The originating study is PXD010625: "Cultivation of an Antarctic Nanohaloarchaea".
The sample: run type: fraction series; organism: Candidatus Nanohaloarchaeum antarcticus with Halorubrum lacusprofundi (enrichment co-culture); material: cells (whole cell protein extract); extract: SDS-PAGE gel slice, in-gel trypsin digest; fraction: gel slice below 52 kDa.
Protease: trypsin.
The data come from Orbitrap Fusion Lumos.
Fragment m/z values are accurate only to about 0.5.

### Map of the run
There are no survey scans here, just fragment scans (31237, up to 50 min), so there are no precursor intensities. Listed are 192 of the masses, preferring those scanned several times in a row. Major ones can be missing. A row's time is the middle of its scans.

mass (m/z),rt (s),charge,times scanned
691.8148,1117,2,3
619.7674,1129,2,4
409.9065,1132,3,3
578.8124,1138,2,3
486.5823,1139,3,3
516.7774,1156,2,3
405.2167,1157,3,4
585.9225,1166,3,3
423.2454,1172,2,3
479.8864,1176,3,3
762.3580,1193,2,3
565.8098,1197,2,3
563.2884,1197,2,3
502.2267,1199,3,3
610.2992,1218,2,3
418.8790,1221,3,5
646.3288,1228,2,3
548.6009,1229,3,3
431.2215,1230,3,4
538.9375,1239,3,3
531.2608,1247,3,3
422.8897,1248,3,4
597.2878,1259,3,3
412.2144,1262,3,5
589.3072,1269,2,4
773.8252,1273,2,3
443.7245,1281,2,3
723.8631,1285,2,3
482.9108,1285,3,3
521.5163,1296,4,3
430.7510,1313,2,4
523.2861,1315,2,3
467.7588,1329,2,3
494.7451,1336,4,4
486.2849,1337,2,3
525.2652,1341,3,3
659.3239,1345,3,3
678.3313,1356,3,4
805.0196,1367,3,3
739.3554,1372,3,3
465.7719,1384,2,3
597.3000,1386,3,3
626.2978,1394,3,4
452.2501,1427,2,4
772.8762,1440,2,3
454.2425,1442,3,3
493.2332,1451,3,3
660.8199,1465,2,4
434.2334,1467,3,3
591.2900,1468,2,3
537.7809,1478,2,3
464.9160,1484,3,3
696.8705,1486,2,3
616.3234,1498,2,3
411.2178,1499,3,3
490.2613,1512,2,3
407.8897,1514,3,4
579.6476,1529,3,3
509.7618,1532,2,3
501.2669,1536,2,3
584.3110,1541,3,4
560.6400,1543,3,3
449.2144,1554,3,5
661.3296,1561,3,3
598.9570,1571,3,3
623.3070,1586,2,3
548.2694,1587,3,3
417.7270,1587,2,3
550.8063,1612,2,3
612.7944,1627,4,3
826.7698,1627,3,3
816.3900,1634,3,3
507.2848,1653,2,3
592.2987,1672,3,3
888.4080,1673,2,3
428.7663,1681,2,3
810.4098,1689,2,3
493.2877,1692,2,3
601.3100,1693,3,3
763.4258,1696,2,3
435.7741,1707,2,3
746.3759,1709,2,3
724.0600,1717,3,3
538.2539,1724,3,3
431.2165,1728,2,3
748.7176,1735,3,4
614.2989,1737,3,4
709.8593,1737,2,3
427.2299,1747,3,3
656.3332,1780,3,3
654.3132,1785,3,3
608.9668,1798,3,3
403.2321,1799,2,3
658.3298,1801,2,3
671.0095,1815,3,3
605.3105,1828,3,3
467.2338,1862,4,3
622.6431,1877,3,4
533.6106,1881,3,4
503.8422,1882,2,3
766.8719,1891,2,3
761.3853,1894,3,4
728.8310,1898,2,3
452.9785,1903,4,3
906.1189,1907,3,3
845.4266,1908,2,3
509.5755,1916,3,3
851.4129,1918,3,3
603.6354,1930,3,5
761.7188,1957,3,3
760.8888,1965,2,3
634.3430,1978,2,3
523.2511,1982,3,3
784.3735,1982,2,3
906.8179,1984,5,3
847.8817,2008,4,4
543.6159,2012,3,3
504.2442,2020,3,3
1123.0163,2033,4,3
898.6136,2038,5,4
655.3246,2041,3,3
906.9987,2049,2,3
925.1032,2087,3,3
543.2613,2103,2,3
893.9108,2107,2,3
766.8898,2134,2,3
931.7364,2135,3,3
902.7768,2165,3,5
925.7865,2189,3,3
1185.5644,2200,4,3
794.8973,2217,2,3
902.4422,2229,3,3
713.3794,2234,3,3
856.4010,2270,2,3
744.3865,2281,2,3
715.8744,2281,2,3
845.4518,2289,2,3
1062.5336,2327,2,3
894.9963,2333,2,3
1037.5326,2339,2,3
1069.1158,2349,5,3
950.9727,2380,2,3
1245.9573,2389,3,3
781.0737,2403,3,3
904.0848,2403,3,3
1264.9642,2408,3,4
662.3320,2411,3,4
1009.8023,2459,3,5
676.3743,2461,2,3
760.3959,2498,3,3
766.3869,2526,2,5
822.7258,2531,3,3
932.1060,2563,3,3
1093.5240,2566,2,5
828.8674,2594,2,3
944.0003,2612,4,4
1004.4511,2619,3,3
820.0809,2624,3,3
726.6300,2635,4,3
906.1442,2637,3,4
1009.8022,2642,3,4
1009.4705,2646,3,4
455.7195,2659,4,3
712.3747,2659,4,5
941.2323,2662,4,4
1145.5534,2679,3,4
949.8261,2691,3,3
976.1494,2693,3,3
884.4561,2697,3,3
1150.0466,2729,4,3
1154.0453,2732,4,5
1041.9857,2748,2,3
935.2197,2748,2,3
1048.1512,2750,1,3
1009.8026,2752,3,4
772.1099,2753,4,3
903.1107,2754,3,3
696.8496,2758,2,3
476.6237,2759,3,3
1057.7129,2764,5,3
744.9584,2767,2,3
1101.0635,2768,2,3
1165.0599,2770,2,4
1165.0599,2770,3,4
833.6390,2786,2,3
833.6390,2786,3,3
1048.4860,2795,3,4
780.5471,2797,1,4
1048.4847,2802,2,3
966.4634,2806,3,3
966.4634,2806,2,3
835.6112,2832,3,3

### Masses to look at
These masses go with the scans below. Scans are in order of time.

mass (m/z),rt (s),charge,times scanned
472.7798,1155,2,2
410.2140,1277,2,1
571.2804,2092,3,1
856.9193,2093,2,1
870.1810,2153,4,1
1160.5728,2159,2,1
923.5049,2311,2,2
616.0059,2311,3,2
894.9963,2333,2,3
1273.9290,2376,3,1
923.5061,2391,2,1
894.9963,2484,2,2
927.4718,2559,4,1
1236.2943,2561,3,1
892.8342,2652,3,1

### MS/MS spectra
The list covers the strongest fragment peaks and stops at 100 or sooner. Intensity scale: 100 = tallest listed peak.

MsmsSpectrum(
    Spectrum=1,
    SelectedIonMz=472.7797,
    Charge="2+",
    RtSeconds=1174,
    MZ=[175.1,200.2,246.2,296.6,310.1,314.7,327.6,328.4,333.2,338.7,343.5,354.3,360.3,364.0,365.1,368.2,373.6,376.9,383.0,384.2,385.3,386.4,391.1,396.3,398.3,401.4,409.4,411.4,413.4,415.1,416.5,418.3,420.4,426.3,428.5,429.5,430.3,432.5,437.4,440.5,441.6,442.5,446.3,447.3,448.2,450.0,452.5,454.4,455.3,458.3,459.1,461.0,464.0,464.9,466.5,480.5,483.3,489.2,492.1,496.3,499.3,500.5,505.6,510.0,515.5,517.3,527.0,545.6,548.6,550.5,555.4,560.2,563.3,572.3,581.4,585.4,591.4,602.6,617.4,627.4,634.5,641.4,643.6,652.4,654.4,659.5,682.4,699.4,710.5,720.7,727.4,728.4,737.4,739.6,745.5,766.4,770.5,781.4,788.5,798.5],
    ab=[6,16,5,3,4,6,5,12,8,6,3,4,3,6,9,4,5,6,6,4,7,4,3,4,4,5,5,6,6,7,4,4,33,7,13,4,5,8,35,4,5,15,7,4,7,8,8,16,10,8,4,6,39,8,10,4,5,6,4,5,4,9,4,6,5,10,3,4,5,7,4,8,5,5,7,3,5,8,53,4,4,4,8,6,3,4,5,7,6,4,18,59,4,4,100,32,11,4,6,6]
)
Candidate peptides:
1) AKQGLNSVK | very strong
Fragment matches: 745.5: y7; 728.4: y7-NH3; 617.4: y6; 464.0: precursor-H2O++; 437.4: y8++; 727.4: y7-H2O; 200.2: b2; 428.5: y8-H2O++; 328.4: b3; 770.5: a8; 333.2: y3; 699.4: b7; 385.3: b4; 798.5: b8; 246.2: y2; 430.3: y4-NH3; 682.4: b7-NH3; 781.4: b8-NH3; 368.2: b4-NH3

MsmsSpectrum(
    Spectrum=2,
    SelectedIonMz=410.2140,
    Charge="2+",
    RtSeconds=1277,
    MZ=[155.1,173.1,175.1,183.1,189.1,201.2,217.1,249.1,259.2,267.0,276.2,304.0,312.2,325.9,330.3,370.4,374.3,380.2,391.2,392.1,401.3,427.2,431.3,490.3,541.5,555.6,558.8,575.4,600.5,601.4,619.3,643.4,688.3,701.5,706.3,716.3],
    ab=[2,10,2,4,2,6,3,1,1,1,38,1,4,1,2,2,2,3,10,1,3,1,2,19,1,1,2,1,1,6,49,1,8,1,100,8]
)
Candidate peptides:
1) LSEVDTR | strong
Fragment matches: 706.3: y6; 619.3: y5; 276.2: y2; 490.3: y4; 173.1: a2; 391.2: y3; 688.3: y6-H2O; 201.2: b2; 601.4: y5-H2O; 312.2: b3-H2O; 183.1: b2-H2O; 175.1: y1; 330.3: b3; 392.1: y3 isotope

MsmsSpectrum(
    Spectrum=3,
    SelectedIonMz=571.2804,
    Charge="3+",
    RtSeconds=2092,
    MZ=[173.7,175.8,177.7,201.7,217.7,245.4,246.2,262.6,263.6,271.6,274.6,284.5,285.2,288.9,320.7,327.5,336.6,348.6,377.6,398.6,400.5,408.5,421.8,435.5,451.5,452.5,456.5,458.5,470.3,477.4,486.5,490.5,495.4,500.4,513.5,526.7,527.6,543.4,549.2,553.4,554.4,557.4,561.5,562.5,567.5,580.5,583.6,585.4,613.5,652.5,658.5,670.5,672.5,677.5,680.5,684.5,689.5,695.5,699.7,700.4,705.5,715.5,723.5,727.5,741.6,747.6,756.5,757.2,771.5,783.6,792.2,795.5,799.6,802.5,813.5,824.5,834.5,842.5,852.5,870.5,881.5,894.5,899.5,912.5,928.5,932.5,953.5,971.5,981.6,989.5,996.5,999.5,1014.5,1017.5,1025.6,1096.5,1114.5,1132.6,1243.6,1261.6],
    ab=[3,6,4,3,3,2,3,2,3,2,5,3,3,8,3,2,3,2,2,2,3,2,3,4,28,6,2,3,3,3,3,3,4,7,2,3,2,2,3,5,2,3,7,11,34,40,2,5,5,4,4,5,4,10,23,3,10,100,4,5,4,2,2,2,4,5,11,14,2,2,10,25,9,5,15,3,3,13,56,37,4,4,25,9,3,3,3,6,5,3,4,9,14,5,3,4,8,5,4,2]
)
Candidate peptides:
1) EALRDLDGFDEYLR | very strong
Fragment matches: 695.5: y5; 852.5: b8-H2O; 580.5: y4; 870.5: b8; 451.5: y3; 795.5: b7-H2O; 899.5: y7; 680.5: b6-H2O; 813.5: b7; 1014.5: y8; 842.5: y6; 756.5: y12++; 677.5: y5-H2O; 792.2: y13++; 999.5: b9-H2O; 1114.5: b10-H2O; 452.5: y3 isotope; 1017.5: b9; 1132.6: b10; 585.4: b5; 1243.6: b11-H2O; 824.5: y6-H2O; 1261.6: b11

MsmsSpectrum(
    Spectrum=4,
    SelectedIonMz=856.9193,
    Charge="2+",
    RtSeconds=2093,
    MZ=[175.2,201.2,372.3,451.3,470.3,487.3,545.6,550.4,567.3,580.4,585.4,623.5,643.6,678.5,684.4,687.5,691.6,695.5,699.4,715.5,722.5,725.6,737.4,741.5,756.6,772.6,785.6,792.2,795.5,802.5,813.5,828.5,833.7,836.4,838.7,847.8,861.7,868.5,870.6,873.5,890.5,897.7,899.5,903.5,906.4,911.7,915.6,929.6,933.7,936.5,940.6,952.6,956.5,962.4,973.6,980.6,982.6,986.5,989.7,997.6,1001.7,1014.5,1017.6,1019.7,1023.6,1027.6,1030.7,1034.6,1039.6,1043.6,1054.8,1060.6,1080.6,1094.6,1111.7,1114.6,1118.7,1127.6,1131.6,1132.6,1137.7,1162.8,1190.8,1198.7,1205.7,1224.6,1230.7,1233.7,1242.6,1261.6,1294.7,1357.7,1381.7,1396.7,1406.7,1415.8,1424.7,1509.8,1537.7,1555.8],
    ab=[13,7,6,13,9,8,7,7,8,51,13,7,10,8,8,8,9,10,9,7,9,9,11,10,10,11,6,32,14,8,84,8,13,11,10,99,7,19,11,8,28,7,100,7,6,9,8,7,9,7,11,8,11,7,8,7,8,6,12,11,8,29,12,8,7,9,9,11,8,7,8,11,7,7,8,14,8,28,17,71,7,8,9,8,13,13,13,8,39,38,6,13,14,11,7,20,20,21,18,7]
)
Candidate peptides:
1) EALRDLDGFDEYLR selected as M+1 | very strong
Fragment matches: 899.5: y7; 847.8: precursor-H2O++; 813.5: b7; 1132.6: b10; 580.4: y4; 1242.6: y10; 1261.6: b11; 792.2: y13++; 1014.5: y8; 1127.6: y9; 1509.8: a13; 1424.7: b12; 1537.7: b13; 1114.6: b10-H2O; 1381.7: y11-NH3; 795.5: b7-H2O; 451.3: y3; 585.4: b5; 175.2: y1; 1224.6: y10-H2O; 1017.6: b9; 870.6: b8; 1396.7: a12; 756.6: y12++; 695.5: y5; 470.3: b4; 678.5: y5-NH3; 567.3: b5-H2O; 201.2: b2; 1406.7: b12-H2O; 785.6: a7

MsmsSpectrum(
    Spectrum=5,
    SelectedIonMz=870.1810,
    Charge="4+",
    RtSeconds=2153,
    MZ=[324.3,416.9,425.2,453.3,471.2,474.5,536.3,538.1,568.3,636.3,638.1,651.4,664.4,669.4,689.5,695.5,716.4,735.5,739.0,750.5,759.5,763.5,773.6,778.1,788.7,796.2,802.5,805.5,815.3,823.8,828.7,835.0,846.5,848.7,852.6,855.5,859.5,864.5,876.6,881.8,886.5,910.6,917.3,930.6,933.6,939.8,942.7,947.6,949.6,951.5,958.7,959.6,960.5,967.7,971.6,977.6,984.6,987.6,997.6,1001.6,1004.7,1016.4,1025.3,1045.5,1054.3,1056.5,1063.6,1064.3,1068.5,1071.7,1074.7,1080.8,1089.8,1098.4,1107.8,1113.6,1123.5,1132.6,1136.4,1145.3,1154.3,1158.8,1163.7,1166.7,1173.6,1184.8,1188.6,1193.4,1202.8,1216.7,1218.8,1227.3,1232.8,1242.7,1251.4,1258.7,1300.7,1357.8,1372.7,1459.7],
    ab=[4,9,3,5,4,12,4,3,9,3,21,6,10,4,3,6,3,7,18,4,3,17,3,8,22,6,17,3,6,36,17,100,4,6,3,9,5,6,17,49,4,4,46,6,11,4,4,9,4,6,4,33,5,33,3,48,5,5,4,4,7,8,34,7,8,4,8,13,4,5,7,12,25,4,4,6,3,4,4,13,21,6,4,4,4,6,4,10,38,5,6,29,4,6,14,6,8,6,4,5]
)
Candidate peptides:
1) AGVGEIHVLTPPEEDTADAVSDVIDDREATLSR | very strong
Fragment matches: 881.8: y16++; 977.6: b10; 917.3: y17++; 1202.8: y22++; 823.8: b16++; 1025.3: y19++; 967.7: y18++; 959.6: b10-H2O; 1089.8: y20++; 788.7: y14++; 1154.3: y21++; 638.1: y11++; 739.0: y13++; 876.6: b9; 763.5: b8; 802.5: y22+++; 1251.4: y23++; 1145.3: y21-H2O++; 1080.8: y20-H2O++; 474.5: y8++; 664.4: b7; 947.6: y8; 416.9: y7++; 1300.7: b13; 1074.7: b11; 960.5: b10-H2O isotope; 1372.7: y12-NH3

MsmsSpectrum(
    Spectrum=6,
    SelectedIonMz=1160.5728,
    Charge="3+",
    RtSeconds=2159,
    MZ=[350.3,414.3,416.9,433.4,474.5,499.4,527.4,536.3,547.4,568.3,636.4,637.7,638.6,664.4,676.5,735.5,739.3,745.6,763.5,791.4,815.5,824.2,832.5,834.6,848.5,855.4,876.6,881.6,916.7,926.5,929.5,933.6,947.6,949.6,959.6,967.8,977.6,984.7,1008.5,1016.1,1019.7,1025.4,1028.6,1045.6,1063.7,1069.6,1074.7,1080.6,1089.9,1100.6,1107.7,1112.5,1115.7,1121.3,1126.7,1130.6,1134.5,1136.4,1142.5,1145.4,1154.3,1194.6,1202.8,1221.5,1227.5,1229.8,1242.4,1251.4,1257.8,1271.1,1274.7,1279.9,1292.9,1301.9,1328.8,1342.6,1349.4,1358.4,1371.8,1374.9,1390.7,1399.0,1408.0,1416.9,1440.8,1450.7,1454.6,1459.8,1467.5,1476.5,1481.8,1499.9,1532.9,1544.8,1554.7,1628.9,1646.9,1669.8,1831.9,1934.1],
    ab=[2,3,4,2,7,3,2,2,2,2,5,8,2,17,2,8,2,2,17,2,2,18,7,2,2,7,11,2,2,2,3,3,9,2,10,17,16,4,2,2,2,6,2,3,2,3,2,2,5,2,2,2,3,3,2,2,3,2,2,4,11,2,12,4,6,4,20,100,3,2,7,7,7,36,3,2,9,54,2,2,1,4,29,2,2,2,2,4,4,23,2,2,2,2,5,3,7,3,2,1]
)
Candidate peptides:
1) AGVGEIHVLTPPEEDTADAVSDVIDDREATLSR selected as M+2 | very strong
Fragment matches: 1251.4: y23++; 1358.4: y25++; 1301.9: y24++; 1408.0: y26++; 1476.5: y27++; 1242.4: y23-H2O++; 824.2: y15++; 967.8: y18++; 763.5: b8; 664.4: b7; 977.6: b10; 1202.8: y22++; 876.6: b9; 959.6: b10-H2O; 947.6: y8; 1349.4: y25-H2O++; 735.5: a8; 832.5: y7; 1646.9: y15; 1274.7: y11; 636.4: a7; 416.9: y7++; 1459.8: y13-NH3; 929.5: y8-H2O; 499.4: a6; 414.3: b5; 1628.9: y15-H2O; 916.7: b18++; 676.5: y6; 815.5: y7-NH3; 1532.9: y28++; 848.5: a9; 1080.6: y20-H2O++; 527.4: b6; 1831.9: b18; 547.4: y5; 881.6: y16++; 1544.8: b15; 1074.7: b11; 1934.1: y18

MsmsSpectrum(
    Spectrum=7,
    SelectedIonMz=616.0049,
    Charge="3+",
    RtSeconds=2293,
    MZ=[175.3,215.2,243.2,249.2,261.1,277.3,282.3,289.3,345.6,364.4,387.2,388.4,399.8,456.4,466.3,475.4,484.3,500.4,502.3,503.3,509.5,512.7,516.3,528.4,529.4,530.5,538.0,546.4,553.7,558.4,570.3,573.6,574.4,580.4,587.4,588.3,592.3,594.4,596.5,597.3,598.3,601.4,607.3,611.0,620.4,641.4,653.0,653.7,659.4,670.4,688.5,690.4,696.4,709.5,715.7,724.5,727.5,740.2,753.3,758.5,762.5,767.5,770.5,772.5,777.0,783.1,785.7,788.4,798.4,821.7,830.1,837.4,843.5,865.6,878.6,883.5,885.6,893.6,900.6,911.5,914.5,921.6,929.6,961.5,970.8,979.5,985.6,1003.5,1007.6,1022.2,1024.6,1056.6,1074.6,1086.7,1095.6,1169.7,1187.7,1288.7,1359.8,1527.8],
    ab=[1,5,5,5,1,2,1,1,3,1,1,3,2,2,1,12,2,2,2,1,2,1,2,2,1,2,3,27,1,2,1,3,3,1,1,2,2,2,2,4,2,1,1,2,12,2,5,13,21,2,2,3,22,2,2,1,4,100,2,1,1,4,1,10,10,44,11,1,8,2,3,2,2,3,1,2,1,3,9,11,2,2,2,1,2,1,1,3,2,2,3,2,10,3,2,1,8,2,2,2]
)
Candidate peptides:
1) YLPLATTE(+57.02)GALLASVNR | moderate
2) (+57.02)-YLPLATTEGALLASVNR | very weak
The doubt is over which residue is modified.
Fragment matches, taking the likeliest candidate: 546.4: y5; 659.4: y6 or b6; 475.4: y4; 785.7: y15++; 1074.6: b10; 772.5: y7; 900.6: y9; 249.2: a2; 1086.7: y10; 1003.5: b9; 388.4: y3; 538.0: b10++; 277.3: b2; 843.5: y8; 1359.8: y13; 528.4: y5-H2O; 1056.6: b10-H2O

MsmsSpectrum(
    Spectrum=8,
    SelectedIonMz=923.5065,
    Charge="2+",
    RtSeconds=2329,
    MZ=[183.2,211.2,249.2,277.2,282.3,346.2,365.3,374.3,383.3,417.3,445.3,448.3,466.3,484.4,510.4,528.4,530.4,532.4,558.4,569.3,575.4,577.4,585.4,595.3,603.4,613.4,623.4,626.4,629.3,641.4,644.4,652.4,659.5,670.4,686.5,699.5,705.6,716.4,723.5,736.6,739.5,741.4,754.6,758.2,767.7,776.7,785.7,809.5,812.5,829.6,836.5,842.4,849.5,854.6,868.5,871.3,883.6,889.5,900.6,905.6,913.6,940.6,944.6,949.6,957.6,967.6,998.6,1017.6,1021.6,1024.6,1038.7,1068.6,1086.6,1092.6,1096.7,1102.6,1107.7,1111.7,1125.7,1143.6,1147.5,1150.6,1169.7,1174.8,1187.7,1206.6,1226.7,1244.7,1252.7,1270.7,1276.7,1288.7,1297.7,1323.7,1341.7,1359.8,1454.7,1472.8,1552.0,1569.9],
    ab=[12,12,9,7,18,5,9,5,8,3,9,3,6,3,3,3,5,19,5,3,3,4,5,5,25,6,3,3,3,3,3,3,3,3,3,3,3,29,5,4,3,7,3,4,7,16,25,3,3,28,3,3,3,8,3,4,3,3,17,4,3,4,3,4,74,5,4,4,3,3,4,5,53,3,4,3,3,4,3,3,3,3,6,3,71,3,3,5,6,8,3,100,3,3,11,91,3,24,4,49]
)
Candidate peptides: none found

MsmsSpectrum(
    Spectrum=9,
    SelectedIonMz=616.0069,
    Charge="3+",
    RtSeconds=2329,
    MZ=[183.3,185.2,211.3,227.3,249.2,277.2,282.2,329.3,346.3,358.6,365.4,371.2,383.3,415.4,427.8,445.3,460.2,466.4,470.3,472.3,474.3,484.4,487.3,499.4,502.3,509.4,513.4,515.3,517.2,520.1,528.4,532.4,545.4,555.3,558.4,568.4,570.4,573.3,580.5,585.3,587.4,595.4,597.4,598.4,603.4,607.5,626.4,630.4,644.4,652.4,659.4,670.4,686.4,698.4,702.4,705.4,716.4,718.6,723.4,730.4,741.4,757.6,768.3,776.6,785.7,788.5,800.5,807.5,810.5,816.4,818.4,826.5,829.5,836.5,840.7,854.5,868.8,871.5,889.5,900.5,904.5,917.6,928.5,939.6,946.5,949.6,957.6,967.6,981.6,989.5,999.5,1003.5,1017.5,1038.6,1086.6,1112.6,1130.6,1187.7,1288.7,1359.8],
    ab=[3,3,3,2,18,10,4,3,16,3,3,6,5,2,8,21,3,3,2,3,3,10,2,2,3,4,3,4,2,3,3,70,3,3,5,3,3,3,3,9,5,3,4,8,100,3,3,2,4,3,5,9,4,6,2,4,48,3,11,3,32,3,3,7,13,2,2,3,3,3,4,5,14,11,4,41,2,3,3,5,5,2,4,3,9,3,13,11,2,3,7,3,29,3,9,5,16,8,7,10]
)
Candidate peptides: no confident match

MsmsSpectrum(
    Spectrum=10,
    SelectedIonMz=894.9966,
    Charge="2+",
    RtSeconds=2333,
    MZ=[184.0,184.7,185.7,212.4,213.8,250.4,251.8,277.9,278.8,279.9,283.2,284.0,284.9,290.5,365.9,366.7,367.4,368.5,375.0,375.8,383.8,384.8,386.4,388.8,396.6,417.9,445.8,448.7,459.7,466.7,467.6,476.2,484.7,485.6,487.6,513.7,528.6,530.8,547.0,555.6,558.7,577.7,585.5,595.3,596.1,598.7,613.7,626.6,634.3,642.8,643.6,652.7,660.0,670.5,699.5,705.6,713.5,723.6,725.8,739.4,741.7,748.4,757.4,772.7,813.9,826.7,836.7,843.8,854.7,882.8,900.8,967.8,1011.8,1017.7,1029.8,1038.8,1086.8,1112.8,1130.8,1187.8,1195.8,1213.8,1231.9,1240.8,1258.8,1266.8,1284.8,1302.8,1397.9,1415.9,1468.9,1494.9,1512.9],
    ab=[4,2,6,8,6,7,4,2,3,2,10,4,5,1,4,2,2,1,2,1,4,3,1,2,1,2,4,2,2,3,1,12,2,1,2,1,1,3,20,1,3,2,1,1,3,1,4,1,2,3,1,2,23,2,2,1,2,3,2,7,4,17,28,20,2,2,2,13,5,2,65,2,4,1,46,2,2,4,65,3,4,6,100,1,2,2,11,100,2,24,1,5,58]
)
Candidate peptides:
1) YLPLATTEGALLASVNR | very strong
Fragment matches: 1231.9: y12; 1302.8: y13; 1130.8: y11; 900.8: y9; 1512.9: y15; 1029.8: y10; 1415.9: y14; 772.7: y7; 748.4: y15-H2O++; 843.8: y8; 1284.8: y13-H2O; 1213.8: y12-H2O; 1494.9: y15-H2O; 1011.8: y10-H2O; 558.7: b5; 1397.9: y14-H2O

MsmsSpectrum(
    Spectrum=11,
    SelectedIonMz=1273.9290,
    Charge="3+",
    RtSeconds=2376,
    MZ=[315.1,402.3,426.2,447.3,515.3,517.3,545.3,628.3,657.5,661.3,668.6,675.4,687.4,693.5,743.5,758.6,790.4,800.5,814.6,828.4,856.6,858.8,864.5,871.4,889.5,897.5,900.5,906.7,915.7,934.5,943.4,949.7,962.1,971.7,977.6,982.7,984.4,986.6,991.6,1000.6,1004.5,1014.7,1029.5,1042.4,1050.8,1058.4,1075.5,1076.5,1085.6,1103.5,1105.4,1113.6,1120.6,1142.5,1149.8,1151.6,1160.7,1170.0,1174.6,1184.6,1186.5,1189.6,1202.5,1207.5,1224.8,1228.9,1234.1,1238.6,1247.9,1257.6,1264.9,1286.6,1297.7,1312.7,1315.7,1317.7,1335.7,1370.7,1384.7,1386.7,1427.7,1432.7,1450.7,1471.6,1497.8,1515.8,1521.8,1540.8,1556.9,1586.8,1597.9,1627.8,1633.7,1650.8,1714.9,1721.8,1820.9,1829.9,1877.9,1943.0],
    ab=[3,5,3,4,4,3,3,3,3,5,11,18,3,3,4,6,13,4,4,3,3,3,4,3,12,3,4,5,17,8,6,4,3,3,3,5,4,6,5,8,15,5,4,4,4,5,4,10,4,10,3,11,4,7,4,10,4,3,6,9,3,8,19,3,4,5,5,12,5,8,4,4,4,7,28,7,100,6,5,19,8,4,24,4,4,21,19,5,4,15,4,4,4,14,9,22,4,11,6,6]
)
Candidate peptides:
1) MAAEGLDYDHVLAEAQDLGVAEADPSFDVDGTDAALK | very strong
Fragment matches: 1335.7: y13; 1315.7: b12; 1450.7: y14; 1721.8: y17; 1515.8: b14 or b29++; 1521.8: y15; 1202.5: b11; 1386.7: b13; 675.4: y7; 915.7: b17++; 1586.8: b15; 1004.5: y10; 1650.8: y16; 790.4: y8; 889.5: y9; 1238.6: y12; 1829.9: b17; 668.6: y13++; 1151.6: y11; 1103.5: b10; 1076.5: b21-H2O++; 1184.6: b11-H2O; 1714.9: b16; 1000.6: b19++; 1427.7: y28++; 1317.7: y13-H2O; 1877.9: y19; 986.6: y10-H2O; 1943.0: b18; 1174.6: a11; 402.3: y4; 1432.7: y14-H2O; 1075.5: a10; 1497.8: b14-H2O; 1633.7: y16-NH3; 1297.7: b12-H2O; 1820.9: y18; 517.3: y5; 545.3: a6; 657.5: y7-H2O

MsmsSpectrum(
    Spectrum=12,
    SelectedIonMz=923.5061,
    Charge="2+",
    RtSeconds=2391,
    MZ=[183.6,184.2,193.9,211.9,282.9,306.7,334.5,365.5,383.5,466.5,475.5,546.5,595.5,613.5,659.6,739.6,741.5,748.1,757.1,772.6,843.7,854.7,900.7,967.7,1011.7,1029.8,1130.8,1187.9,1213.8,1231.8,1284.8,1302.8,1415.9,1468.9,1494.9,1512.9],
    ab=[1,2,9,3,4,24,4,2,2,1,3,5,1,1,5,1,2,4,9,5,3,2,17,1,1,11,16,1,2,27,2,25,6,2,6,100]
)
Compared with scan 10, this peptide measures about 57.02 Da heavier. The peaks in common include scan 10's y8, y9, y10, y11, y12, y13, y14 and y15.
Candidate peptides:
1) (+57.02)-YLPLATTEGALLASVNR | moderate
Fragment matches: 1512.9: y15; 1231.8: y12; 1302.8: y13; 900.7: y9; 1130.8: y11; 1029.8: y10; 757.1: y15++; 1494.9: y15-H2O; 1415.9: y14; 772.6: y7; 659.6: y6; 546.5: y5; 748.1: y15-H2O++; 334.5: b2; 843.7: y8; 475.5: y4; 1284.8: y13-H2O; 1213.8: y12-H2O; 1187.9: b11; 1011.7: y10-H2O

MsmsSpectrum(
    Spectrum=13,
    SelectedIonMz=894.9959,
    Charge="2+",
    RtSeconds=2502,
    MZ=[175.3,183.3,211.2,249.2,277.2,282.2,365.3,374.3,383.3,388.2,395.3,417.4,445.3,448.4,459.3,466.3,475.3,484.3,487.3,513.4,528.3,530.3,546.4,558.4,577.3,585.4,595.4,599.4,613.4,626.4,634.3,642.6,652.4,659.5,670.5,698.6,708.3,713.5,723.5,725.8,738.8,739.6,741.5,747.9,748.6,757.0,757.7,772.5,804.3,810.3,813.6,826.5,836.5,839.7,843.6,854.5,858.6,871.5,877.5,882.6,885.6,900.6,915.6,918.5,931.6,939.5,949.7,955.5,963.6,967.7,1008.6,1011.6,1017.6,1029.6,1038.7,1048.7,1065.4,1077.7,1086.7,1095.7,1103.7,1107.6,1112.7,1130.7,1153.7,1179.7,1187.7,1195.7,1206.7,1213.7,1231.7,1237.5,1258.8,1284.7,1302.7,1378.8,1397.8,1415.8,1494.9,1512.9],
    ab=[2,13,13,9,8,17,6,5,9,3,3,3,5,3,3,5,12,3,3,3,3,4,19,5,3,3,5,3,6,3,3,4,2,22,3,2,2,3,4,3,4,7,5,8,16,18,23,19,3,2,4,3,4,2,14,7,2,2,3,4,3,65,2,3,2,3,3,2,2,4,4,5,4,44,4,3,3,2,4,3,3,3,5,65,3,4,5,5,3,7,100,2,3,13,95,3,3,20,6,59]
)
Same precursor as scan 10, but 3 min later. Shared peaks include scan 10's y8, y9, y10, y11, y12, y13, y14 and y15.
Candidate peptides:
1) YLPLATTEGALLASVNR | very strong
Fragment matches: 1231.7: y12; 1302.7: y13; 1130.7: y11; 900.6: y9; 1512.9: y15; 1029.6: y10; 659.5: y6 or b6; 1415.8: y14; 546.4: y5; 772.5: y7; 757.0: y15++; 843.6: y8; 1284.7: y13-H2O; 475.3: y4; 249.2: a2; 747.9: y15-H2O++; 277.2: b2; 1213.7: y12-H2O; 1494.9: y15-H2O; 374.3: b3; 1011.6: y10-H2O; 558.4: b5; 1017.6: b10; 530.3: a5; 882.6: y9-H2O; 1397.8: y14-H2O; 388.2: y3; 826.5: y8-NH3; 528.3: y5-H2O; 459.3: a4; 487.3: b4; 871.5: b8-H2O

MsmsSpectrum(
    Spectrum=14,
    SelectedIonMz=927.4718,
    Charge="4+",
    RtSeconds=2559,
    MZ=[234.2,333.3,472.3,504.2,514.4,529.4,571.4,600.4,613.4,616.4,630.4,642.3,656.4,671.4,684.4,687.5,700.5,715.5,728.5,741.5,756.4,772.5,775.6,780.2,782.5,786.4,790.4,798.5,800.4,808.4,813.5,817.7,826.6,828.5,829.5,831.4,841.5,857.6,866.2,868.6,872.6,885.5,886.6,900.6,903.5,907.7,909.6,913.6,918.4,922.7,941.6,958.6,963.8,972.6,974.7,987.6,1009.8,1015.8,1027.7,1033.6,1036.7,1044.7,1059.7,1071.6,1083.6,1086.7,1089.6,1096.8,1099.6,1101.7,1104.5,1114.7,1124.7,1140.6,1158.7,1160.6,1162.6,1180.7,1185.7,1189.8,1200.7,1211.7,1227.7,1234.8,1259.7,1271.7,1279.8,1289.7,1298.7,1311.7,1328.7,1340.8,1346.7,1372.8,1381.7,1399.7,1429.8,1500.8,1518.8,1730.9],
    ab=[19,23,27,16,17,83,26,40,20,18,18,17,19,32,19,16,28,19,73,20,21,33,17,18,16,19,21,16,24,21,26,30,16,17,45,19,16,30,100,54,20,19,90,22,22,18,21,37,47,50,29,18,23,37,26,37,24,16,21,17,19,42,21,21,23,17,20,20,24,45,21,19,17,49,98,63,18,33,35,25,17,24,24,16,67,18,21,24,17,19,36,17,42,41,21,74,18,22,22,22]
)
Candidate peptides:
1) ATEMAQGTIKEVLGDADLVFVTAGMGGGTGTGAAPVVSK | very strong
Fragment matches: 866.2: b17++; 1158.7: y14; 886.6: y10; 529.4: y5; 1399.7: y17-H2O; 728.5: y8; 1259.7: b12; 1160.6: b11; 868.6: y10-H2O; 922.7: b18++; 1140.6: y14-H2O; 829.5: y9; 1101.7: y13; 1346.7: y16; 1044.7: y12; 1372.8: b13; 600.4: y6; 987.6: y11; 1328.7: y16-H2O; 671.4: y7; 1289.7: y15; 333.3: y3; 1083.6: y13-H2O; 1730.9: b17; 1518.8: y18; 903.5: b9; 790.4: b8; 885.5: b9-H2O; 234.2: y2; 1036.7: b20-H2O++; 715.5: b14++; 1429.8: b14; 1271.7: y15-H2O; 630.4: b12++; 1200.7: b24-H2O++; 504.2: b5

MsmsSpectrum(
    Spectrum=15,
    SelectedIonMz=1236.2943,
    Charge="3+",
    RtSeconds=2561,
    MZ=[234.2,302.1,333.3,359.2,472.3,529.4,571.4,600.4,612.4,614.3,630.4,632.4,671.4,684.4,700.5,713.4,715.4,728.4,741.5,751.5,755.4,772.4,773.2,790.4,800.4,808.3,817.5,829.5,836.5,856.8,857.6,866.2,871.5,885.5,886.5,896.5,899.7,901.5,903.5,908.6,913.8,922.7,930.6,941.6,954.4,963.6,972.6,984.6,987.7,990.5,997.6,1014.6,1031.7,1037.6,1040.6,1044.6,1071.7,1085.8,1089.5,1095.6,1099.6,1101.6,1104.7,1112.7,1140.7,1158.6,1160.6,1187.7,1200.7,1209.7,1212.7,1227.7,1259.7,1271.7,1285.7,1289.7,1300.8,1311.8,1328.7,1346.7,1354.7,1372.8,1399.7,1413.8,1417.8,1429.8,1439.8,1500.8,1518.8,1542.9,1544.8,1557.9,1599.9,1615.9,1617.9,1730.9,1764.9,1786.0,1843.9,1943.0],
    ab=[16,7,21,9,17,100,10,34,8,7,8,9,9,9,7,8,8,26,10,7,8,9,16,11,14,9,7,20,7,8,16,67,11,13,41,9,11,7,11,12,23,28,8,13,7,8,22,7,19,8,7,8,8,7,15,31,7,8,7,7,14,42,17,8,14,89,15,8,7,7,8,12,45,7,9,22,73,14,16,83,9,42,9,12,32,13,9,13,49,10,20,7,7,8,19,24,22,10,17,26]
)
The same neutral mass as scan 14, in a different charge state and at about the same time. The peaks in common include that scan's y10, y11, y12, y13, y14, y15, y16 and y18.
Candidate peptides:
1) ATEMAQGTIKEVLGDADLVFVTAGMGGGTGTGAAPVVSK | very strong
Fragment matches: 529.4: y5; 1158.6: y14; 1346.7: y16; 866.2: b17++; 1518.8: y18; 1259.7: b12; 1372.8: b13; 1101.6: y13; 886.5: y10; 600.4: y6; 1417.8: y17; 1044.6: y12; 922.7: b18++; 1943.0: b19; 728.4: y8; 1730.9: b17; 1289.7: y15; 1764.9: y20; 333.3: y3; 829.5: y9; 1544.8: b15; 987.7: y11; 1617.9: y19; 1843.9: b18; 1328.7: y16-H2O; 234.2: y2; 1160.6: b11; 1140.7: y14-H2O; 800.4: y19-H2O++; 885.5: b9-H2O; 1500.8: y18-H2O or y32-H2O++; 1429.8: b14; 790.4: b8; 903.5: b9; 671.4: y7; 1354.7: b13-H2O; 632.4: b6; 772.4: b8-H2O; 1399.7: y17-H2O; 1439.8: b30++; 1212.7: y38+++; 1615.9: b16; 1031.7: b10; 630.4: b12++; 715.4: b14++; 1014.6: b10-NH3; 1599.9: y19-H2O; 1271.7: y15-H2O; 1209.7: b24++; 614.3: b6-H2O; 302.1: b3; 1200.7: b24-H2O++

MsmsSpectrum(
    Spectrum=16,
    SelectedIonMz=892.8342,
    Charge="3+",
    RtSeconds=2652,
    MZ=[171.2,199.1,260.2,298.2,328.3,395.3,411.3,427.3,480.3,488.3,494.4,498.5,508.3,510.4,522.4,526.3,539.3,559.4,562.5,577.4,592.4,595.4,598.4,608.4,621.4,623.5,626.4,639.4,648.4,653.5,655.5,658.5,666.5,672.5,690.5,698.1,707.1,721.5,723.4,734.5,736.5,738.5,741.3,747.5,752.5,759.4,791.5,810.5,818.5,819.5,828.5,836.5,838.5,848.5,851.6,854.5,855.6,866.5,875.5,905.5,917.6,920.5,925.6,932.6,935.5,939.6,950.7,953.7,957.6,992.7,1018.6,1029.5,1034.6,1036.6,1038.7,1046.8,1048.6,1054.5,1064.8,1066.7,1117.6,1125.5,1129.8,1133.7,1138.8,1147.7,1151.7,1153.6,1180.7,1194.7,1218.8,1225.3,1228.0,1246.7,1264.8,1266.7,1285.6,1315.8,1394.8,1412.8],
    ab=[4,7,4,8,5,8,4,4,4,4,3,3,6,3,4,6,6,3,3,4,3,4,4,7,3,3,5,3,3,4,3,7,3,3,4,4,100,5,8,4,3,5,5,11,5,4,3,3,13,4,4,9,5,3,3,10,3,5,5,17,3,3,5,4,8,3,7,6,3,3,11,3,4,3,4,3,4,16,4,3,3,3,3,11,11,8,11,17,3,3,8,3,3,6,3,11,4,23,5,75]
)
Candidate peptides:
1) VVVIDPLTLNSLPPAELSAGMAEVIK | very strong
Fragment matches: 707.1: y14++; 1412.8: y14; 1315.8: y13; 905.5: y9; 818.5: y8; 1133.7: y22++ or b11-H2O; 1018.6: y10; 747.5: y7; 1151.7: b11; 298.2: b3; 1147.7: y11; 1218.8: y12; 199.1: b2; 658.5: y13++; 950.7: b9; 526.3: b5; 508.3: b5-H2O; 171.2: a2; 411.3: b4; 1064.8: b10; 690.5: y6; 932.6: b9-H2O; 488.3: y4; 260.2: y2; 736.5: b7; 559.4: y5; 920.5: y18++; 1264.8: b12; 623.5: b6

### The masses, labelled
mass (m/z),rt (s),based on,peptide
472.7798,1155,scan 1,AKQGLNSVK
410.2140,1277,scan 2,LSEVDTR
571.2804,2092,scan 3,EALRDLDGFDEYLR
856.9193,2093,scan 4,EALRDLDGFDEYLR selected as M+1
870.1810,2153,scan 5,AGVGEIHVLTPPEEDTADAVSDVIDDREATLSR
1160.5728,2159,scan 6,AGVGEIHVLTPPEEDTADAVSDVIDDREATLSR selected as M+2
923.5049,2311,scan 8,unknown
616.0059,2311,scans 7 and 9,YLPLATTE(+57.02)GALLASVNR (site uncertain)
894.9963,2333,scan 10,YLPLATTEGALLASVNR
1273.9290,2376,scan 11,MAAEGLDYDHVLAEAQDLGVAEADPSFDVDGTDAALK
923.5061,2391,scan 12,(+57.02)-YLPLATTEGALLASVNR (uncertain)
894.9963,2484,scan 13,YLPLATTEGALLASVNR
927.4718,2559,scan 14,ATEMAQGTIKEVLGDADLVFVTAGMGGGTGTGAAPVVSK
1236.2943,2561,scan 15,ATEMAQGTIKEVLGDADLVFVTAGMGGGTGTGAAPVVSK
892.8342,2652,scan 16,VVVIDPLTLNSLPPAELSAGMAEVIK